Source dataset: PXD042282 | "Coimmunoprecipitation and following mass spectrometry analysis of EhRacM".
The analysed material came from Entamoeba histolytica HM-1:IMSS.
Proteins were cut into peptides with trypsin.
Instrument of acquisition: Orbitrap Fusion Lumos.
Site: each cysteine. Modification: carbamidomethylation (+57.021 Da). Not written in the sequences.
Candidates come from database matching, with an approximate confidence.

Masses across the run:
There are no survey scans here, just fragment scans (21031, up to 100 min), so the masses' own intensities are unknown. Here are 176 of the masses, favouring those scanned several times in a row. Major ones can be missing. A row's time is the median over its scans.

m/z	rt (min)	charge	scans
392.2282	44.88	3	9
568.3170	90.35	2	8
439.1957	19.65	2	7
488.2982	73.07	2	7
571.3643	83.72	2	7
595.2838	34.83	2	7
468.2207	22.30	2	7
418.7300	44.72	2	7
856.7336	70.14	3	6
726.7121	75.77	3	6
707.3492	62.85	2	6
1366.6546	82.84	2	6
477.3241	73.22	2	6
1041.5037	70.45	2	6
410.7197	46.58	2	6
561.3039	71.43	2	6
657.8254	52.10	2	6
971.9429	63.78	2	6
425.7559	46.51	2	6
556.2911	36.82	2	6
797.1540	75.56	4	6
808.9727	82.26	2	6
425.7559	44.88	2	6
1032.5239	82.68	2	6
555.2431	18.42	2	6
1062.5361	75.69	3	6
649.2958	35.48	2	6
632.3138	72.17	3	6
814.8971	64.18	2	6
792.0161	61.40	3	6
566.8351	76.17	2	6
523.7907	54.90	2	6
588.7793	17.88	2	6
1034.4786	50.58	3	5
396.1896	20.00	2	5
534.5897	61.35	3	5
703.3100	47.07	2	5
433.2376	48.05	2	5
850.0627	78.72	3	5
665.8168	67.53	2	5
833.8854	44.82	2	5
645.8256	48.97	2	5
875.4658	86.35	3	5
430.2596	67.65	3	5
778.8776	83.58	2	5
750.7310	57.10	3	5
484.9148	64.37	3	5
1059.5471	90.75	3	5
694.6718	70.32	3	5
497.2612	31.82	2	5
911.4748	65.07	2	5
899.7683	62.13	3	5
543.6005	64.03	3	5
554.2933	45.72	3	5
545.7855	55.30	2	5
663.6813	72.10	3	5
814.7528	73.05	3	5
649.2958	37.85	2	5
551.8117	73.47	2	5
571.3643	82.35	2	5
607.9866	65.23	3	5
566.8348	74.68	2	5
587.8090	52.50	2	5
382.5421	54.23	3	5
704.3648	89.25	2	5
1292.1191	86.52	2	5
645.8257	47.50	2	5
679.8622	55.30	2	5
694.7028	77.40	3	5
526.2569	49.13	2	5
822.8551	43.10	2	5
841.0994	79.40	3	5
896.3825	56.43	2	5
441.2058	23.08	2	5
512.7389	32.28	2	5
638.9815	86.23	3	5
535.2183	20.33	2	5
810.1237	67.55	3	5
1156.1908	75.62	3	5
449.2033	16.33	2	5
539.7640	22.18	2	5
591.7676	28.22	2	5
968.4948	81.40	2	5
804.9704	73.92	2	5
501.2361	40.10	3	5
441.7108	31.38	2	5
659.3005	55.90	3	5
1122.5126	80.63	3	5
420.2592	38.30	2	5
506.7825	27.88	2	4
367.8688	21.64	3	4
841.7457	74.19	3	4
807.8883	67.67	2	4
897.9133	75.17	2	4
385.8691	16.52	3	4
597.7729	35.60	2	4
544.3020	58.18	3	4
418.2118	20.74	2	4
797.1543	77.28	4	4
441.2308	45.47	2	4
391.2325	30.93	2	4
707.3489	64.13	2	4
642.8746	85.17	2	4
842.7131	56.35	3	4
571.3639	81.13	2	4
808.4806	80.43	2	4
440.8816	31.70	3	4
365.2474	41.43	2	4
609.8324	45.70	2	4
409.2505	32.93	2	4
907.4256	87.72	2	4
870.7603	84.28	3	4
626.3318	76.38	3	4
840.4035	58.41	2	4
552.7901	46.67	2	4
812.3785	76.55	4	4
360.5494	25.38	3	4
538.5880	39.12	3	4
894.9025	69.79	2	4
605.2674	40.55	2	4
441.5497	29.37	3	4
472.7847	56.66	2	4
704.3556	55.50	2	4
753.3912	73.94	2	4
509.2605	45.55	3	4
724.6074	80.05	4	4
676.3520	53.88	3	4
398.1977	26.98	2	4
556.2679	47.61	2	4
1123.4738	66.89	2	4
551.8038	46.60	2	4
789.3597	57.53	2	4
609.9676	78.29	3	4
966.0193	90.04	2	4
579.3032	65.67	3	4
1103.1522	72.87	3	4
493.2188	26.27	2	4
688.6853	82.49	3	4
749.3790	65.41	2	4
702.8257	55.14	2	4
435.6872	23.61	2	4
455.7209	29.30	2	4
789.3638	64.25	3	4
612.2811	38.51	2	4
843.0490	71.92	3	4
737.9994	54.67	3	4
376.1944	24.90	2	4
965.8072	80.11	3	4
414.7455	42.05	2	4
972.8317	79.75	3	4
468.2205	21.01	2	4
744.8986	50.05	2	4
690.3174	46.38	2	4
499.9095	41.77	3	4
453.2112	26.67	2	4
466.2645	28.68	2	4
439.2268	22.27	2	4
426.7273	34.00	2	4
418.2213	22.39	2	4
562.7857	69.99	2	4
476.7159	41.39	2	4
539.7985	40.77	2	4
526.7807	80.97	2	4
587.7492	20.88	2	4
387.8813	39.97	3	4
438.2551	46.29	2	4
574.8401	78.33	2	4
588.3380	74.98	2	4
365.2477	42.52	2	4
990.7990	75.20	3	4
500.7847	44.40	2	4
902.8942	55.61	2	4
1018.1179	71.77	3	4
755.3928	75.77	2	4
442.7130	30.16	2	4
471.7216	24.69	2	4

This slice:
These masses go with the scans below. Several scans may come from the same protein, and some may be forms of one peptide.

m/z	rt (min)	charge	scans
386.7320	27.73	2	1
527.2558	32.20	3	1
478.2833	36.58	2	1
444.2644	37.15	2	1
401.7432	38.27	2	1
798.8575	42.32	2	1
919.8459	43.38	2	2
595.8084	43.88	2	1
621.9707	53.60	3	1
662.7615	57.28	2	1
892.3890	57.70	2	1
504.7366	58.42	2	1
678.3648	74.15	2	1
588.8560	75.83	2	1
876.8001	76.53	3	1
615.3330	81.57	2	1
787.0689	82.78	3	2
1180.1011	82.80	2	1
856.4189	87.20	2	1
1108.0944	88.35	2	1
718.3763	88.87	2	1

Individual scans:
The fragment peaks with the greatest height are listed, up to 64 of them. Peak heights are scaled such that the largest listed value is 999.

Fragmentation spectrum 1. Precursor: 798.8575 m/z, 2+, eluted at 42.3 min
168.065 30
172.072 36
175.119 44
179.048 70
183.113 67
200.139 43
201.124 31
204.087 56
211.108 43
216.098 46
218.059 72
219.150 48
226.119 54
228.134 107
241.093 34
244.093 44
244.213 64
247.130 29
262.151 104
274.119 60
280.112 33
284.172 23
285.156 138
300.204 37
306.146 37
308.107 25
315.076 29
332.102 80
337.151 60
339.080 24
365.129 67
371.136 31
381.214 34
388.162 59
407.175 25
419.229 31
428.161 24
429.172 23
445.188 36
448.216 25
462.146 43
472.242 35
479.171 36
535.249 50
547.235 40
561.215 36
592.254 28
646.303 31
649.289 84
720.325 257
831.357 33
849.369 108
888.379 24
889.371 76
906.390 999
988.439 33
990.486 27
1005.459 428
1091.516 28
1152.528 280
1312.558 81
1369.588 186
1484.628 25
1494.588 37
Candidate peptides:
  LNGCFVGEANSGESR, probability 0.99
Peaks accounted for:
  172.07 internal NG
  175.12 y1
  200.14 a2
  211.11 b2-17
  218.06 internal GC
  228.13 b2
  262.15 y2
  280.11 internal CF-28
  285.16 b3
  308.11 internal CF
  332.10 internal NGC
  365.13 internal GCF
  407.18 internal CFV
  428.16 b4-17
  445.19 b4
  448.22 y4
  479.17 internal NGCF
  535.25 y5
  592.25 b5
  649.29 y6
  720.33 y7
  831.36 y8-18
  849.37 y8
  888.38 y9-18
  889.37 y9-17
  906.39 y9
  988.44 y10-17
  1005.46 y10
  1152.53 y11
  1312.56 y12
  1369.59 y13

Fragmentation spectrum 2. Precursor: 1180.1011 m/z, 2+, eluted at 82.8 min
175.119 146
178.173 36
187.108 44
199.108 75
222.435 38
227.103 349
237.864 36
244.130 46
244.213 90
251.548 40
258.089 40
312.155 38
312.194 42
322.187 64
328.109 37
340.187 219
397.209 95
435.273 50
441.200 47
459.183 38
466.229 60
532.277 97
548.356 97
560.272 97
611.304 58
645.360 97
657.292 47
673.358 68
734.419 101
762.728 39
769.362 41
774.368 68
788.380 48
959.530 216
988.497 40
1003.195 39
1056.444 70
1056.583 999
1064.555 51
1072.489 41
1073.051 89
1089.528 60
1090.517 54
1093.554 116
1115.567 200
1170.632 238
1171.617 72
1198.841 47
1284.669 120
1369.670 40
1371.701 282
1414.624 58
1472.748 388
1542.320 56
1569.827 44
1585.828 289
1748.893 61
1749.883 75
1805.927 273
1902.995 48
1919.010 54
Candidate peptides:
  DVPELGYLTSNNPPQGELLFR, probability 0.99
Peaks accounted for:
  175.12 y1
  187.11 a2
  199.11 internal PE-28
  227.10 internal PE
  312.16 b3
  322.19 y2
  340.19 internal PEL
  397.21 internal PELG
  435.27 y3
  441.20 b4
  548.36 y4
  560.27 internal PELGY
  611.30 b6
  673.36 internal PELGYL
  734.42 y6
  774.37 b7
  959.53 y8
  988.50 b9
  1056.58 y9
  1073.05 y19^2
  1170.63 y10
  1284.67 y11
  1371.70 y12
  1472.75 y13
  1585.83 y14
  1748.89 y15
  1749.88 y15 isotope
  1805.93 y16
  1919.01 y17

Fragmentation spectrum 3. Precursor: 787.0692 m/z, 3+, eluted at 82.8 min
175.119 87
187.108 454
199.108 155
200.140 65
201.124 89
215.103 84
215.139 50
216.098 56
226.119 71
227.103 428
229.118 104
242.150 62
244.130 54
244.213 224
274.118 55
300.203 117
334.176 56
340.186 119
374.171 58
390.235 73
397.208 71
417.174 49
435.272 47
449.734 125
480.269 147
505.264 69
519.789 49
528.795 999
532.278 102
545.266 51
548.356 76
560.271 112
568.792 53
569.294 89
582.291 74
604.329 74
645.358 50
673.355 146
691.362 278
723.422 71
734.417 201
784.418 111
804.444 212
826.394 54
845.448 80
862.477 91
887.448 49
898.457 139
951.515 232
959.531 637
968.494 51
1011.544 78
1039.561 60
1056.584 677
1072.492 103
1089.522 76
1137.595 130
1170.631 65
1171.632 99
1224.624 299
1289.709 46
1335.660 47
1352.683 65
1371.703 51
Same neutral mass as scan 2, at another charge and at about the same time. Shared peaks include scan 2's y1, y3, y4, y6, y8, y9, y10 and y12.
Candidate peptides:
  DVPELGYLTSNNPPQGELLFR, probability 0.99
Peaks accounted for:
  175.12 y1
  187.11 a2
  199.11 internal PE-28
  215.10 b2
  215.14 internal LT
  226.12 internal PQ
  227.10 internal PE
  334.18 internal LGY
  340.19 internal PEL
  397.21 internal PELG
  417.17 internal TSNN
  435.27 y3
  480.27 y8^2
  519.79 y9-18^2
  528.80 y9^2
  548.36 y4
  560.27 internal PELGY
  673.36 internal PELGYL
  734.42 y6
  784.42 y14-18^2
  845.45 y7-17
  862.48 y7
  887.45 b8
  959.53 y8
  1039.56 y9-17
  1056.58 y9
  1170.63 y10
  1371.70 y12

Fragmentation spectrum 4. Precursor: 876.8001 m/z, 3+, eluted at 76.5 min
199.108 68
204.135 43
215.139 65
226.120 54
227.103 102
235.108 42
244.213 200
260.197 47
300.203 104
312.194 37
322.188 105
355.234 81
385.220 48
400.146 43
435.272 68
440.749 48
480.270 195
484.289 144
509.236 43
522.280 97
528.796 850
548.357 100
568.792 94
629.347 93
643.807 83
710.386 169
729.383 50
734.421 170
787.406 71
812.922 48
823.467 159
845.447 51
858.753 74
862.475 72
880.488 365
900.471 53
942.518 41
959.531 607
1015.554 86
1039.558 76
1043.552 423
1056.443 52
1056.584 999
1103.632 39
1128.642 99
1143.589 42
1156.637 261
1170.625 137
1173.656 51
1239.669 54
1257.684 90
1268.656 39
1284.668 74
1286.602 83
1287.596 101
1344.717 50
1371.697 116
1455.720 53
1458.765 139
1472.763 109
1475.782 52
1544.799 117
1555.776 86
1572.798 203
Relative to scan 2, the neutral mass is about 269.19 Da heavier. The peaks in common include scan 2's y4, y6, y8, y9, y10, y11, y12 and y13. Shifted by that mass: scan 2's b4 to 710.39 (b6 here), b6 to 880.49 (b8 here), b7 to 1043.55 (b9 here), b9 to 1257.68 (b11 here).
Candidate peptides:
  LRDVPELGYLTSNNPPQGELLFR, probability 0.99
Peaks accounted for:
  199.11 internal PE-28
  215.14 internal LT
  226.12 internal PQ
  227.10 internal PE
  322.19 y2
  385.22 b3
  435.27 y3
  440.75 b8^2
  480.27 y8^2
  484.29 b4
  509.24 internal PPQGE
  522.28 b9^2
  528.80 y9^2
  548.36 y4
  629.35 b11^2
  710.39 b6
  734.42 y6
  823.47 b7
  845.45 y7-17
  862.48 y7
  880.49 b8
  959.53 y8
  1015.55 a9
  1039.56 y9-17
  1043.55 b9
  1056.58 y9
  1128.64 a10
  1156.64 b10
  1170.63 y10
  1239.67 b11-18
  1257.68 b11
  1284.67 y11
  1344.72 b12
  1371.70 y12
  1455.72 y13-17
  1458.77 b13
  1472.76 y13
  1544.80 a14
  1555.78 b14-17
  1572.80 b14

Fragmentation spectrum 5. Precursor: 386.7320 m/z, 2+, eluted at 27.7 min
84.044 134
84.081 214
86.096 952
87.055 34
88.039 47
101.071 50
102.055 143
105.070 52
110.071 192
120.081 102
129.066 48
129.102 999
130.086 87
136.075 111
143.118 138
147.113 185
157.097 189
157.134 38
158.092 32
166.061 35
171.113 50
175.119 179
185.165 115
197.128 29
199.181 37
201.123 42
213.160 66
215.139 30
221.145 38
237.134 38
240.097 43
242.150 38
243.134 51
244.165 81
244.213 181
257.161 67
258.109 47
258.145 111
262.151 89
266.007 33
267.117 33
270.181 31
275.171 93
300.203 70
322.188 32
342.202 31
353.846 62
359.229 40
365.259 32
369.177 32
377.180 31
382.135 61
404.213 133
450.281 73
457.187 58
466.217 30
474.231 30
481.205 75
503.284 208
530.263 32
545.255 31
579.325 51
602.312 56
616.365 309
Candidate peptides:
  GVLVEQK, probability 0.98
Peaks accounted for:
  84.04 imm. E-18
  84.08 imm. K-17
  86.10 imm. L/I
  101.07 imm. Q
  102.06 imm. E
  129.10 a2
  130.09 y1-17
  147.11 y1
  157.10 b2
  185.17 internal VL-28
  213.16 internal VL
  240.10 internal EQ-18
  257.16 y2-18
  258.11 internal EQ
  258.15 y2-17
  270.18 b3
  275.17 y2
  342.20 internal LVE
  404.21 y3
  503.28 y4
  616.37 y5

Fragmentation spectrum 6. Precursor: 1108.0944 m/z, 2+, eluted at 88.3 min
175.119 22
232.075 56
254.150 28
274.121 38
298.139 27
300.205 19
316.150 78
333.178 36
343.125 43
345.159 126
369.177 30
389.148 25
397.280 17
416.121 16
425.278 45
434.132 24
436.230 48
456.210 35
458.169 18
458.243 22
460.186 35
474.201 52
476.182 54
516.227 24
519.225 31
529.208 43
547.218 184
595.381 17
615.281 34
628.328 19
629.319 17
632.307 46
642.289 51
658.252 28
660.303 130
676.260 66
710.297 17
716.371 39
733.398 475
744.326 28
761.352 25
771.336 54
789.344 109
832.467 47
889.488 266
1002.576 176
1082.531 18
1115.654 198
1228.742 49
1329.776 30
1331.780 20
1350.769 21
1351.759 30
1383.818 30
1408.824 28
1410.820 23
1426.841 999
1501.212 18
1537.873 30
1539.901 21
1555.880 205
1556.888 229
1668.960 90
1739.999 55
Candidate peptides:
  SDLCALEPTILIGVPTVFNR, probability 0.99
Peaks accounted for:
  175.12 y1
  232.08 internal CA
  254.15 internal GVP
  274.12 internal LC
  298.14 b3-18
  316.15 b3
  345.16 internal LCA
  389.15 internal DLC
  397.28 internal ILIG
  425.28 internal PTIL
  436.23 y3
  458.17 b4-18
  458.24 internal LCAL
  460.19 internal DLCA
  474.20 internal CALE
  476.18 b4
  519.23 a5
  529.21 b5-18
  547.22 b5
  595.38 internal PTILIG
  632.31 a6
  642.29 b6-18
  660.30 b6
  716.37 y6-17
  733.40 y6
  761.35 a7
  771.34 b7-18
  789.34 b7
  832.47 y7
  889.49 y8
  1002.58 y9
  1115.65 y10
  1228.74 y11
  1329.78 y12
  1408.82 y13-18
  1426.84 y13
  1537.87 y14-18
  1555.88 y14
  1556.89 y14 isotope
  1668.96 y15
  1740.00 y16

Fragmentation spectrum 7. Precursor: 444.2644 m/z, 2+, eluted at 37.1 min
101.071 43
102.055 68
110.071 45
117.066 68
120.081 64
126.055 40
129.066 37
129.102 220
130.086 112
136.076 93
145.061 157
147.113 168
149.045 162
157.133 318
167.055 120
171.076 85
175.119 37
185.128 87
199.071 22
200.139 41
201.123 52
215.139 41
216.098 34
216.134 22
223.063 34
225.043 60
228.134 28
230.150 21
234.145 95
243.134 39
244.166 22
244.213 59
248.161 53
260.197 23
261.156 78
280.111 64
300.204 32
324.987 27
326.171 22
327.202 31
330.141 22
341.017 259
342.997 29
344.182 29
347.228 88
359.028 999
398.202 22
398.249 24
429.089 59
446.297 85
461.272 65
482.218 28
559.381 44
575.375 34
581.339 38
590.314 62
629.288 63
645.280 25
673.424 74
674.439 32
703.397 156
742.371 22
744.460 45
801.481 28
Candidate peptides:
  AILETVNK, probability 0.99
Peaks accounted for:
  102.06 imm. E
  129.10 y1-18
  130.09 y1-17
  147.11 y1
  157.13 a2
  185.13 b2
  261.16 y2
  326.17 internal LET-18
  344.18 internal LET
  461.27 y4
  590.31 y5
  703.40 y6

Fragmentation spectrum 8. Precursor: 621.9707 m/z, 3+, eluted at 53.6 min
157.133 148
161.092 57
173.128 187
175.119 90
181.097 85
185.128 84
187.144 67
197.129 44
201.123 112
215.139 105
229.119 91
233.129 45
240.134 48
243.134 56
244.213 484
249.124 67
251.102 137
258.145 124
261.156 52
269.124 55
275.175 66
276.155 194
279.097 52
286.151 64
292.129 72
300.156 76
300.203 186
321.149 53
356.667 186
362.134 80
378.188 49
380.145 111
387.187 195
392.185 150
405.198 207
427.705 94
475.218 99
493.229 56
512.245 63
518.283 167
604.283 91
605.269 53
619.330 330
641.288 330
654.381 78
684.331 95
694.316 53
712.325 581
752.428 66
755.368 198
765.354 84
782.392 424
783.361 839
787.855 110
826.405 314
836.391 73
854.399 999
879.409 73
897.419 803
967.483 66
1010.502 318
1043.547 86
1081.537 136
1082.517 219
Candidate peptides:
  ERPEEAAALDYTIEEK, probability 0.99
Peaks accounted for:
  157.13 internal AL-28
  185.13 internal AL
  187.14 internal TI-28
  197.13 internal TI-18
  201.12 internal LD-28
  215.14 internal TI
  229.12 internal LD
  243.13 internal IE
  251.10 internal DY-28
  258.15 y2-18
  269.12 b2-17
  276.16 y2
  279.10 internal DY
  286.15 b2
  300.16 internal ALD
  321.15 b5^2
  356.67 b6^2
  362.13 internal DYT-18
  380.15 internal DYT
  387.19 y3-18
  392.19 b7^2
  405.20 y3
  427.71 b8^2
  493.23 internal LDYT
  512.25 b4
  518.28 y4
  619.33 y5
  641.29 b5
  684.33 a6
  694.32 b6-18
  712.33 b6
  755.37 a7
  765.35 b7-18
  782.39 y6
  783.36 b7
  826.41 a8
  836.39 b8-18
  854.40 b8
  879.41 y7-18
  897.42 y7
  967.48 b9
  1010.50 y8
  1081.54 y9
  1082.52 b10

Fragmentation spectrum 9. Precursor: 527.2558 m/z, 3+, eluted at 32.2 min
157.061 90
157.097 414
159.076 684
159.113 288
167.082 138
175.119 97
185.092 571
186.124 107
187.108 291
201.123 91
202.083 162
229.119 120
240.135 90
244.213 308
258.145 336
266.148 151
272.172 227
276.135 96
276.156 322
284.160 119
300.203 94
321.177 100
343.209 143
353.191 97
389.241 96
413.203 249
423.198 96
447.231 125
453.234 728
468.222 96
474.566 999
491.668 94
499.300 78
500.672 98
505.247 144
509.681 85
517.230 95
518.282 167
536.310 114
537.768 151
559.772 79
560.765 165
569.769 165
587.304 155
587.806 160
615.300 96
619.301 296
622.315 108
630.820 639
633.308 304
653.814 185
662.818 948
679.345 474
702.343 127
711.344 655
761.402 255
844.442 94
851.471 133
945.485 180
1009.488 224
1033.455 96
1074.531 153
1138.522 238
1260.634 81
Candidate peptides:
  SAPSVETM[Oxidation]KDEIEK, probability 0.99
Peaks accounted for:
  159.08 b2
  258.15 y2-18
  266.15 internal PSV-18
  276.16 y2
  284.16 internal PSV
  389.24 y3
  413.20 internal PSVE
  474.57 y12^3
  505.25 y8^2
  518.28 y4
  537.77 y9-64^2
  560.77 y9-18^2
  569.77 y9^2
  587.30 y10-64^2
  587.81 y10-64^2 isotope
  615.30 y5-18
  619.30 y10^2
  630.82 y11-64^2
  633.31 y5
  653.81 y11-18^2
  662.82 y11^2
  679.35 y12-64^2
  702.34 y12-18^2
  711.34 y12^2
  761.40 y6
  844.44 y7-64
  945.49 y8-64
  1009.49 y8
  1074.53 y9-64
  1138.52 y9
  1260.63 y11-64

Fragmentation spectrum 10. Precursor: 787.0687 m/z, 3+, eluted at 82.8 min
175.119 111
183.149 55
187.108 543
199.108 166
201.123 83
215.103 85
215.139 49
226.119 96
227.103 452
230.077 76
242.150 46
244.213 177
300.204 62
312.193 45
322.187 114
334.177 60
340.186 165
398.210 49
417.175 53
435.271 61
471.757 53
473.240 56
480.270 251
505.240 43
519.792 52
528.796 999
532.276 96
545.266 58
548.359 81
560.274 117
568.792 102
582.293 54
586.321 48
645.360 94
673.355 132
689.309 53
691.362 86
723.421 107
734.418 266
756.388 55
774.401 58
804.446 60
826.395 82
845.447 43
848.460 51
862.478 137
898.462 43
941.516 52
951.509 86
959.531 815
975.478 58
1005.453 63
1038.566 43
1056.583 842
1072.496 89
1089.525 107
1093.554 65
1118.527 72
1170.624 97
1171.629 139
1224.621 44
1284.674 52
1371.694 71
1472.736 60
Same precursor as scan 3 and at about the same time. The peaks in common include scan 3's y6, y7, y8, y8^2, y9, y9^2, y10 and y12.
Candidate peptides:
  DVPELGYLTSNNPPQGELLFR, probability 0.99
Peaks accounted for:
  175.12 y1
  187.11 a2
  199.11 internal PE-28
  215.10 b2
  215.14 internal LT
  226.12 internal PQ
  227.10 internal PE
  322.19 y2
  334.18 internal LGY
  340.19 internal PEL
  417.18 internal TSNN
  435.27 y3
  471.76 y8-17^2
  480.27 y8^2
  519.79 y9-18^2
  528.80 y9^2
  548.36 y4
  560.27 internal PELGY
  673.36 internal PELGYL
  734.42 y6
  845.45 y7-17
  862.48 y7
  941.52 y8-18
  959.53 y8
  1038.57 y9-18
  1056.58 y9
  1170.62 y10
  1171.63 y10 isotope
  1284.67 y11
  1371.69 y12
  1472.74 y13

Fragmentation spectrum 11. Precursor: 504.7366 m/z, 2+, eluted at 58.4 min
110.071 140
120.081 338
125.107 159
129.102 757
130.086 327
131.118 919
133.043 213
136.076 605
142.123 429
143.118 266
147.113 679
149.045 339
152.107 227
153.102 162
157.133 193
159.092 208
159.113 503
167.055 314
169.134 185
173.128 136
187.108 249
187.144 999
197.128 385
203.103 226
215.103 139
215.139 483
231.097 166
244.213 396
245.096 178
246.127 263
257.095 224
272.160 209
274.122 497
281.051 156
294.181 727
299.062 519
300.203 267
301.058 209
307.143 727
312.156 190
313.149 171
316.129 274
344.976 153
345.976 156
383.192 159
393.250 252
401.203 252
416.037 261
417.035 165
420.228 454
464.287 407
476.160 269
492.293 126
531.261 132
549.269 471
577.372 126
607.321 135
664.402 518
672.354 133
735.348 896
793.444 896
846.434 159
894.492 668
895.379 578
Candidate peptides:
  LCWELCK, probability 0.99
Peaks accounted for:
  129.10 y1-18
  130.09 y1-17
  133.04 imm. C(cam)
  147.11 y1
  159.09 imm. W
  246.13 a2
  274.12 b2
  307.14 y2
  420.23 y3
  476.16 internal CWE
  531.26 y4-18
  549.27 y4
  735.35 y5
  895.38 y6
Likely interfering peptide: LTESIAVFK, charge 2, m/z 504.29; its peaks: b2 215.14, y2 294.18, y3 393.25, y4 464.29, y5 577.37, y6 664.40, y7 793.44, y8 894.49

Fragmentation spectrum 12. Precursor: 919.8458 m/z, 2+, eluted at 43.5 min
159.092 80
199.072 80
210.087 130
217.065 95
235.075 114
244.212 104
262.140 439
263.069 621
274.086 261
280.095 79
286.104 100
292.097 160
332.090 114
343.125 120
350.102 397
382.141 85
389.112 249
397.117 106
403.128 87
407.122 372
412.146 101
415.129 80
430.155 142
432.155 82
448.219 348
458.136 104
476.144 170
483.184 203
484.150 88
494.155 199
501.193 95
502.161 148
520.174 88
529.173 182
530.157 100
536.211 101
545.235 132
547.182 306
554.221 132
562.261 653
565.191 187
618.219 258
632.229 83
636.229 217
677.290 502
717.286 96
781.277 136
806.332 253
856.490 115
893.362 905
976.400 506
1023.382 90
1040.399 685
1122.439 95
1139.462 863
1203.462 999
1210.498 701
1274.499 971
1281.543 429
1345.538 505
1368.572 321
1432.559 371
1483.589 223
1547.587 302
Candidate peptides:
  GSM[Oxidation]DSAAYM[Oxidation]SEDNWDK, probability 0.99
Peaks accounted for:
  159.09 imm. W
  217.07 internal SM[Oxidation]-18
  235.08 internal SM[Oxidation]
  262.14 y2
  263.07 internal M[Oxidation]D
  274.09 b3-18
  292.10 b3
  332.09 internal SM[Oxidation]D-18
  343.13 b4-64
  350.10 internal SM[Oxidation]D
  382.14 internal AYM[Oxidation]
  389.11 b4-18
  407.12 b4
  430.16 b5-64
  448.22 y3
  476.14 b5-18
  494.16 b5
  501.19 b6-64
  545.24 y4-17
  547.18 b6-18
  562.26 y4
  565.19 b6
  618.22 b7-18
  636.23 b7
  677.29 y5
  781.28 b8-18
  806.33 y6
  893.36 y7
  976.40 y8-64
  1023.38 y8-17
  1040.40 y8
  1139.46 y9-64
  1203.46 y9
  1210.50 y10-64
  1274.50 y10
  1281.54 y11-64
  1345.54 y11
  1368.57 y12-64
  1432.56 y12
  1483.59 y13-64
  1547.59 y13

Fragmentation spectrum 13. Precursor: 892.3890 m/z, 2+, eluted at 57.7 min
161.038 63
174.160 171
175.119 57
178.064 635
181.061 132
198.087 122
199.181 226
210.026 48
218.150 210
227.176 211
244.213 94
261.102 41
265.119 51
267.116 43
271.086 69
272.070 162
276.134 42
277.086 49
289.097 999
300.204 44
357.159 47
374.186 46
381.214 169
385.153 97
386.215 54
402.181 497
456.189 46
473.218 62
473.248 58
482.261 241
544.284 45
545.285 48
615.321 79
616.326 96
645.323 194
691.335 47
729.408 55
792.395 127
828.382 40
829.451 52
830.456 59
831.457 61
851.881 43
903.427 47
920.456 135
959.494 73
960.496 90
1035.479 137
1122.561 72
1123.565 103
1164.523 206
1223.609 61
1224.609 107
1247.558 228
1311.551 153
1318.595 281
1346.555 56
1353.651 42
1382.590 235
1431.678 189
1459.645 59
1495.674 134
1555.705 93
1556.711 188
Candidate peptides:
  CQLAM[Oxidation]EDQFYTYAK, probability 0.99
Peaks accounted for:
  218.15 y2
  261.10 a2
  265.12 internal YT
  271.09 b2-18
  272.07 b2-17
  276.13 internal QF
  277.09 internal M[Oxidation]E
  289.10 b2
  374.19 a3
  381.21 y3
  385.15 b3-17
  402.18 b3
  456.19 b4-17
  473.22 b4
  482.26 y4
  645.32 y5
  792.40 y6
  903.43 y7-17
  920.46 y7
  1035.48 y8
  1164.52 y9
  1247.56 y10-64
  1311.55 y10
  1318.60 y11-64
  1382.59 y11
  1431.68 y12-64
  1495.67 y12

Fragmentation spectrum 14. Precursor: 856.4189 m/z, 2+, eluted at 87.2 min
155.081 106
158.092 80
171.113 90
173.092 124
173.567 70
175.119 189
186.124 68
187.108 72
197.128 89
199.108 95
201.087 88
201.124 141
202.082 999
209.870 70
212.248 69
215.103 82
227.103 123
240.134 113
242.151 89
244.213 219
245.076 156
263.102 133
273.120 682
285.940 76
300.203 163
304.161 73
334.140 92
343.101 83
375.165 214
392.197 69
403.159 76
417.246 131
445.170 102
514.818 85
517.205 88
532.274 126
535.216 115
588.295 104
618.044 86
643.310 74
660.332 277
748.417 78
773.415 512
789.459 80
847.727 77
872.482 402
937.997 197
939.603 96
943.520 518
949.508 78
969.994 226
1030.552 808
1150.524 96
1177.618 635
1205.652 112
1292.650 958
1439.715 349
Candidate peptides:
  SNAFDFSAVLQDIER, probability 0.99
Peaks accounted for:
  158.09 y1-17
  171.11 internal AV
  175.12 y1
  202.08 b2
  242.15 internal LQ
  263.10 internal FD
  273.12 b3
  304.16 y2
  334.14 internal AFD
  403.16 b4-17
  417.25 y3
  517.21 b5-18
  532.27 y4
  535.22 b5
  643.31 y5-17
  660.33 y5
  773.42 y6
  872.48 y7
  943.52 y8
  1030.55 y9
  1177.62 y10
  1292.65 y11
  1439.72 y12

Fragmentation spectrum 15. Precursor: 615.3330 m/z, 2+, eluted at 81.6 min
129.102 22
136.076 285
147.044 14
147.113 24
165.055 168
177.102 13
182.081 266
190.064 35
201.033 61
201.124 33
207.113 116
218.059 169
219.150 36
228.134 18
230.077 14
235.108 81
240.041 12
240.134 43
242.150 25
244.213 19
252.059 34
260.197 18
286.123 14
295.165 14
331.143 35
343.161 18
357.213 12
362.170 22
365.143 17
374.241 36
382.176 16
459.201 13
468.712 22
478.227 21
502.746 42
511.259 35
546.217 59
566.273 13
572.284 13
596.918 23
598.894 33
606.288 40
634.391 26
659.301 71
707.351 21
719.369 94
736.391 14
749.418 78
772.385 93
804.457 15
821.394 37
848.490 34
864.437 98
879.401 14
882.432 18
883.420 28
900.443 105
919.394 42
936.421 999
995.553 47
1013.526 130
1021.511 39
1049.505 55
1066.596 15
Candidate peptides:
  YAFVDFINLK, probability 0.99
Peaks accounted for:
  129.10 y1-18
  136.08 imm. Y
  147.11 y1
  207.11 a2
  235.11 b2
  260.20 y2
  357.21 y3-17
  374.24 y3
  382.18 b3
  634.39 y5
  749.42 y6
  848.49 y7
  995.55 y8
  1066.60 y9

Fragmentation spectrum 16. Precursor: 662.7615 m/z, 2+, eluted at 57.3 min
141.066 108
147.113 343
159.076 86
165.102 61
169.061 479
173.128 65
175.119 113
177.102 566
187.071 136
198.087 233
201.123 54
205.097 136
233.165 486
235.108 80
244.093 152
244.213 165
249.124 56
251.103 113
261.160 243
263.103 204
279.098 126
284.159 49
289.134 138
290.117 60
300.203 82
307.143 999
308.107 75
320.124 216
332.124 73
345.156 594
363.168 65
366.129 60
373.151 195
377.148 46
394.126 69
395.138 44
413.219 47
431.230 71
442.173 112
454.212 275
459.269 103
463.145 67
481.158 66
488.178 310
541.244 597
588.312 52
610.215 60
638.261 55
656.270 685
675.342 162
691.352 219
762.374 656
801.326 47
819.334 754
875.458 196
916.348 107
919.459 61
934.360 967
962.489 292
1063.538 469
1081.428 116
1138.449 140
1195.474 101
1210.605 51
Candidate peptides:
  EGGFDYDSFCK, probability 0.99
Peaks accounted for:
  147.11 y1
  159.08 a2
  169.06 b2-18
  177.10 internal GF-28
  187.07 b2
  205.10 internal GF
  235.11 internal SF
  244.09 b3
  251.10 internal DY-28
  263.10 internal FD
  279.10 internal DY
  289.13 y2-18
  290.12 y2-17
  307.14 y2
  308.11 internal FC
  320.12 y5-17^2
  366.13 internal YDS
  373.15 b4-18
  377.15 internal GGFD
  394.13 internal DYD
  395.14 internal SFC
  454.21 y3
  481.16 internal DYDS
  488.18 b5-18
  541.24 y4
  638.26 y5-18
  656.27 y5
  801.33 y6-18
  819.33 y6
  916.35 y7-18
  934.36 y7
  1081.43 y8
  1138.45 y9
  1195.47 y10
Likely interfering peptide: LFTSISSEGLNR, charge 2, m/z 662.35; its peaks: y1 175.12, b2 261.16, y4 459.27, y5 588.31, y6 675.34, y7 762.37, y8 875.46, y9 962.49, y10 1063.54, y11 1210.61

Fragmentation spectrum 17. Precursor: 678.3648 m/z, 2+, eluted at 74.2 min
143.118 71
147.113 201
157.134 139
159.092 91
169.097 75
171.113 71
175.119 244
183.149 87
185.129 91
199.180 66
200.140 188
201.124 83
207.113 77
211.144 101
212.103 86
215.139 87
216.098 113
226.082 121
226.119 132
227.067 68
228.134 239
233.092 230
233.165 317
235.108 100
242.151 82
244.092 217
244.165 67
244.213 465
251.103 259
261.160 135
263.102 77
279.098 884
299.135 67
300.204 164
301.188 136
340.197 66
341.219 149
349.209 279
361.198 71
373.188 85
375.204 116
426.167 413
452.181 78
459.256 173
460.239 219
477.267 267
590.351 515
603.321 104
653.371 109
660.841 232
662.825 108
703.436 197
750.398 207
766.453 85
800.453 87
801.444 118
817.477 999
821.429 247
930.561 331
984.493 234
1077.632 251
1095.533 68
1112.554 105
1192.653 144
Candidate peptides:
  YDFINIIQTTK, probability 0.99
Peaks accounted for:
  147.11 y1
  200.14 internal IN-28
  228.13 internal IN
  233.17 internal FI-28
  235.11 internal DF-28
  242.15 internal IQ
  251.10 a2
  261.16 internal FI
  263.10 internal DF
  279.10 b2
  341.22 internal INI
  349.21 y3
  375.20 internal FIN
  426.17 b3
  459.26 y4-18
  460.24 y4-17
  477.27 y4
  590.35 y5
  703.44 y6
  800.45 y7-17
  817.48 y7
  930.56 y8
  1077.63 y9
  1192.65 y10

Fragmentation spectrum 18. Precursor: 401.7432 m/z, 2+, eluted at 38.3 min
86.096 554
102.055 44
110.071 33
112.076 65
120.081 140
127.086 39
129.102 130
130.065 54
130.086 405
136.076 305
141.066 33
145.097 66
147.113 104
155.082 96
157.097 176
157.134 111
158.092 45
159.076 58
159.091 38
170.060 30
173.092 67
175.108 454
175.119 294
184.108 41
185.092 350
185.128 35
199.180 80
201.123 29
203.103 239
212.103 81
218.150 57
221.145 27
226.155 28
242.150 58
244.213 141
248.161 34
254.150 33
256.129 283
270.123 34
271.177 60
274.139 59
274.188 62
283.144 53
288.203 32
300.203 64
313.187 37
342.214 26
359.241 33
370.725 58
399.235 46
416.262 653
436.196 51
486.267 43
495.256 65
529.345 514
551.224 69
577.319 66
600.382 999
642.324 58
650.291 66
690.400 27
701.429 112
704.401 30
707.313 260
Candidate peptides:
  TTAIGALR, probability 0.99
Peaks accounted for:
  86.10 imm. L/I
  145.10 internal TA-28
  155.08 internal TA-18
  157.13 internal AI-28
  158.09 y1-17
  173.09 internal TA
  175.11 a2
  175.12 y1
  185.09 b2-18
  185.13 internal AI
  203.10 b2
  242.15 internal AIG
  256.13 b3-18
  271.18 y2-17
  274.14 b3
  288.20 y2
  313.19 internal AIGA
  342.21 y3-17
  359.24 y3
  399.24 y4-17
  416.26 y4
  529.35 y5
  600.38 y6
  701.43 y7

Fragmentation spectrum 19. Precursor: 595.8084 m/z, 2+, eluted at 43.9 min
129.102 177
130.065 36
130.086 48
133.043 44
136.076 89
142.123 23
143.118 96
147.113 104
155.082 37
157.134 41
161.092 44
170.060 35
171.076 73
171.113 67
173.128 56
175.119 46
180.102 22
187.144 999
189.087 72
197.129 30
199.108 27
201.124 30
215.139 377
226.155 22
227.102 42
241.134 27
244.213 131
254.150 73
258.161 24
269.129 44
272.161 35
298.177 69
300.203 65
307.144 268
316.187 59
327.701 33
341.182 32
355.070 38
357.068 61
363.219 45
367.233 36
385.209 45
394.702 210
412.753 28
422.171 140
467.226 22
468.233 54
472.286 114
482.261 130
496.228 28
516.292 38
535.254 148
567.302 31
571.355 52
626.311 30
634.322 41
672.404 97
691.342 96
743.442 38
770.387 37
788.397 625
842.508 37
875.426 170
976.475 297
Candidate peptides:
  TLTSPGVIDCK, probability 0.99
Peaks accounted for:
  129.10 y1-18
  130.09 y1-17
  133.04 imm. C(cam)
  147.11 y1
  155.08 internal PG
  161.09 internal TS-28
  171.08 internal TS-18
  187.14 a2
  189.09 internal TS
  197.13 b2-18
  215.14 b2
  254.15 internal PGV
  298.18 b3-18
  307.14 y2
  316.19 b3
  341.18 internal SPGV
  367.23 internal PGVI
  385.21 b4-18
  394.70 y7^2
  422.17 y3
  482.26 b5-18
  535.25 y4
  634.32 y5
  691.34 y6
  770.39 y7-18
  788.40 y7
  875.43 y8
  976.48 y9

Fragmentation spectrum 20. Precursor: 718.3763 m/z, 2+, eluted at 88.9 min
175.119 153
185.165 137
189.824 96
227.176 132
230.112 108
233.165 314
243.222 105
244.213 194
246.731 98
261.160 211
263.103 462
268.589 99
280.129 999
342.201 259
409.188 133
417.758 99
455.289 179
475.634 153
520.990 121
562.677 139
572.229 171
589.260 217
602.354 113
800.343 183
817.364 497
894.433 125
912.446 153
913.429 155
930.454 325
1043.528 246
Candidate peptides:
  SSTQNALDILLFN, probability 0.90
Peaks accounted for:
  227.18 internal IL
  230.11 internal TQ
  233.17 internal LF-28
  261.16 internal LF
  263.10 y2-17
  280.13 y2
  342.20 internal LDI
  455.29 internal LDIL
  572.23 b6-17
  589.26 b6
  602.35 y5-17
  800.34 b8-17
  817.36 b8
  912.45 b9-18
  913.43 b9-17
  930.45 b9
  1043.53 b10

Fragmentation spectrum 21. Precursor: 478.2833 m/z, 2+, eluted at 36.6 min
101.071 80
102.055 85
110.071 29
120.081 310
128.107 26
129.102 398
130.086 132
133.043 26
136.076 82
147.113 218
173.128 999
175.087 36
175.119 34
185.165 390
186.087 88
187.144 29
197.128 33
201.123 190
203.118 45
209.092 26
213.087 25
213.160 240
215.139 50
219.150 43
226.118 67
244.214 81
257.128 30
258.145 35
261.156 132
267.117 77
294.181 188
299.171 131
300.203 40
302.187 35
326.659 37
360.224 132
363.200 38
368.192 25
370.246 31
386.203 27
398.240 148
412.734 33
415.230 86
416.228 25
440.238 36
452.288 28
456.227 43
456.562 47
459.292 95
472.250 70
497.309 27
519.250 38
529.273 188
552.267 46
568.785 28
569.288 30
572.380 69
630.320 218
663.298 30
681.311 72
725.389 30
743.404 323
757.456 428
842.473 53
Candidate peptides:
  IVLTGGPGGGK, probability 0.99
Peaks accounted for:
  129.10 y1-18
  130.09 y1-17
  147.11 y1
  185.17 a2
  213.16 b2
  261.16 y3
  363.20 y9-18^2
  412.73 y10-18^2
  415.23 y5
  472.25 y6
  529.27 y7
  630.32 y8
  725.39 y9-18
  743.40 y9
  842.47 y10

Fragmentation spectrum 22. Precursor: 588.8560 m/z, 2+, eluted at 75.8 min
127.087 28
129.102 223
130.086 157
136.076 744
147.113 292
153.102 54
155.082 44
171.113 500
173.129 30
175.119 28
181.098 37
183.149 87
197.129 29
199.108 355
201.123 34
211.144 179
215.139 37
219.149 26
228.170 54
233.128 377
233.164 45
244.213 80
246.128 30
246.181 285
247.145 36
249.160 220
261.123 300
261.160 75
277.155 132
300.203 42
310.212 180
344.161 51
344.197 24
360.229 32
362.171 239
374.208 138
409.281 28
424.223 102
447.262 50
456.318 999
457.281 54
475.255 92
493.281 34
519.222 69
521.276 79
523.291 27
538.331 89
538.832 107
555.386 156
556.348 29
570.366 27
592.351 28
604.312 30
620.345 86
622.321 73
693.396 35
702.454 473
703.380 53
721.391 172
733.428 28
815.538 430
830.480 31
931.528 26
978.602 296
Candidate peptides:
  TPYLFVPIVK, probability 0.99
Peaks accounted for:
  129.10 y1-18
  130.09 y1-17
  136.08 imm. Y
  147.11 y1
  171.11 a2
  181.10 b2-18
  183.15 internal PI-28
  197.13 internal VP
  199.11 b2
  211.14 internal PI
  219.15 internal FV-28
  228.17 y2-18
  233.13 internal PY-28
  233.16 internal LF-28
  246.18 y2
  247.15 internal FV
  249.16 internal YL-28
  261.12 internal PY
  261.16 internal LF
  277.16 internal YL
  310.21 internal VPI
  344.16 b3-18
  344.20 internal FVP
  360.23 internal LFV
  362.17 b3
  374.21 internal PYL
  409.28 internal VPIV
  424.22 internal YLF
  447.26 a4
  456.32 y4
  457.28 internal LFVP
  475.26 b4
  521.28 internal PYLF
  523.29 internal YLFV
  538.33 y9^2
  538.83 y9^2 isotope
  555.39 y5
  604.31 b5-18
  620.35 internal PYLFV
  622.32 b5
  693.40 a6
  702.45 y6
  703.38 b6-18
  721.39 b6
  815.54 y7
  931.53 b8
  978.60 y8

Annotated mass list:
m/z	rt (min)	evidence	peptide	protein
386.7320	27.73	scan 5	GVLVEQK	Long-chain-fatty-acid--CoA ligase, putative (C4M520)
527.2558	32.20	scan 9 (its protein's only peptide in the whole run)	SAPSVETM[Oxidation]KDEIEK	H/ACA ribonucleoprotein complex subunit 2 (C4M8P0) (rests on one peptide)
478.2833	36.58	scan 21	IVLTGGPGGGK	NadR/Ttd14 AAA domain-containing protein (C4M3E2)
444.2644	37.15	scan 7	AILETVNK	Long-chain-fatty-acid--CoA ligase, putative (C4M520)
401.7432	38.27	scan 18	TTAIGALR	NadR/Ttd14 AAA domain-containing protein (C4M3E2)
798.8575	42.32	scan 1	LNGCFVGEANSGESR	Long-chain-fatty-acid--CoA ligase, putative (C4M520)
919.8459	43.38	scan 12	GSM[Oxidation]DSAAYM[Oxidation]SEDNWDK	NadR/Ttd14 AAA domain-containing protein (C4M3E2)
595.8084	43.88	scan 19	TLTSPGVIDCK	Long-chain-fatty-acid--CoA ligase, putative (C4M520)
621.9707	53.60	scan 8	ERPEEAAALDYTIEEK	NadR/Ttd14 AAA domain-containing protein (C4M3E2)
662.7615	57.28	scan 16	EGGFDYDSFCK	NadR/Ttd14 AAA domain-containing protein (C4M3E2)
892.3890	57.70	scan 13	CQLAM[Oxidation]EDQFYTYAK	NadR/Ttd14 AAA domain-containing protein (C4M3E2)
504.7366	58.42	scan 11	LCWELCK	NadR/Ttd14 AAA domain-containing protein (C4M3E2)
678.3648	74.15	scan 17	YDFINIIQTTK	Leucine rich repeat protein, BspA family (C4M8W5)
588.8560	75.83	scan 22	TPYLFVPIVK	Long-chain-fatty-acid--CoA ligase, putative (C4M520)
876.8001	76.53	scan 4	LRDVPELGYLTSNNPPQGELLFR	Long-chain-fatty-acid--CoA ligase, putative (C4M520)
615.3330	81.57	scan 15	YAFVDFINLK	Leucine rich repeat protein, BspA family (C4M8W5)
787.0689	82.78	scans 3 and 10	DVPELGYLTSNNPPQGELLFR	Long-chain-fatty-acid--CoA ligase, putative (C4M520)
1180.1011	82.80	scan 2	DVPELGYLTSNNPPQGELLFR	Long-chain-fatty-acid--CoA ligase, putative (C4M520)
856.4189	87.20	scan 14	SNAFDFSAVLQDIER	NECAP PHear domain-containing protein (C4M0K9)
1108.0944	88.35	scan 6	SDLCALEPTILIGVPTVFNR	Long-chain-fatty-acid--CoA ligase, putative (C4M520)
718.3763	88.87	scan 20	SSTQNALDILLFN	NECAP PHear domain-containing protein (C4M0K9)

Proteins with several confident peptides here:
- Scans 1, 2, 3, 4, 5, 6, 7, 10, 19 and 22: 8 peptides of Long-chain-fatty-acid--CoA ligase, putative (EHI_127830, C4M520). These scans cover residues 31-45, 270-276, 328-358, 362-369, 396-405 and 488-510 of its 688 residues.
- Scans 8, 11, 12, 13, 16, 18 and 21: 7 peptides of NadR/Ttd14 AAA domain-containing protein (EHI_095850, C4M3E2). These scans cover residues 23-33, 78-84, 87-100, 114-129, 133-143, 154-161 and 173-188 of its 240 residues.
- Scans 14 and 20: 2 peptides of NECAP PHear domain-containing protein (EHI_024670, C4M0K9). These scans cover residues 109-123 and 274-286 of its 286 residues.
- Scans 15 and 17: 2 peptides of Leucine rich repeat protein, BspA family (EHI_113990, C4M8W5). These scans cover residues 20-30 and 638-647 of its 1115 residues.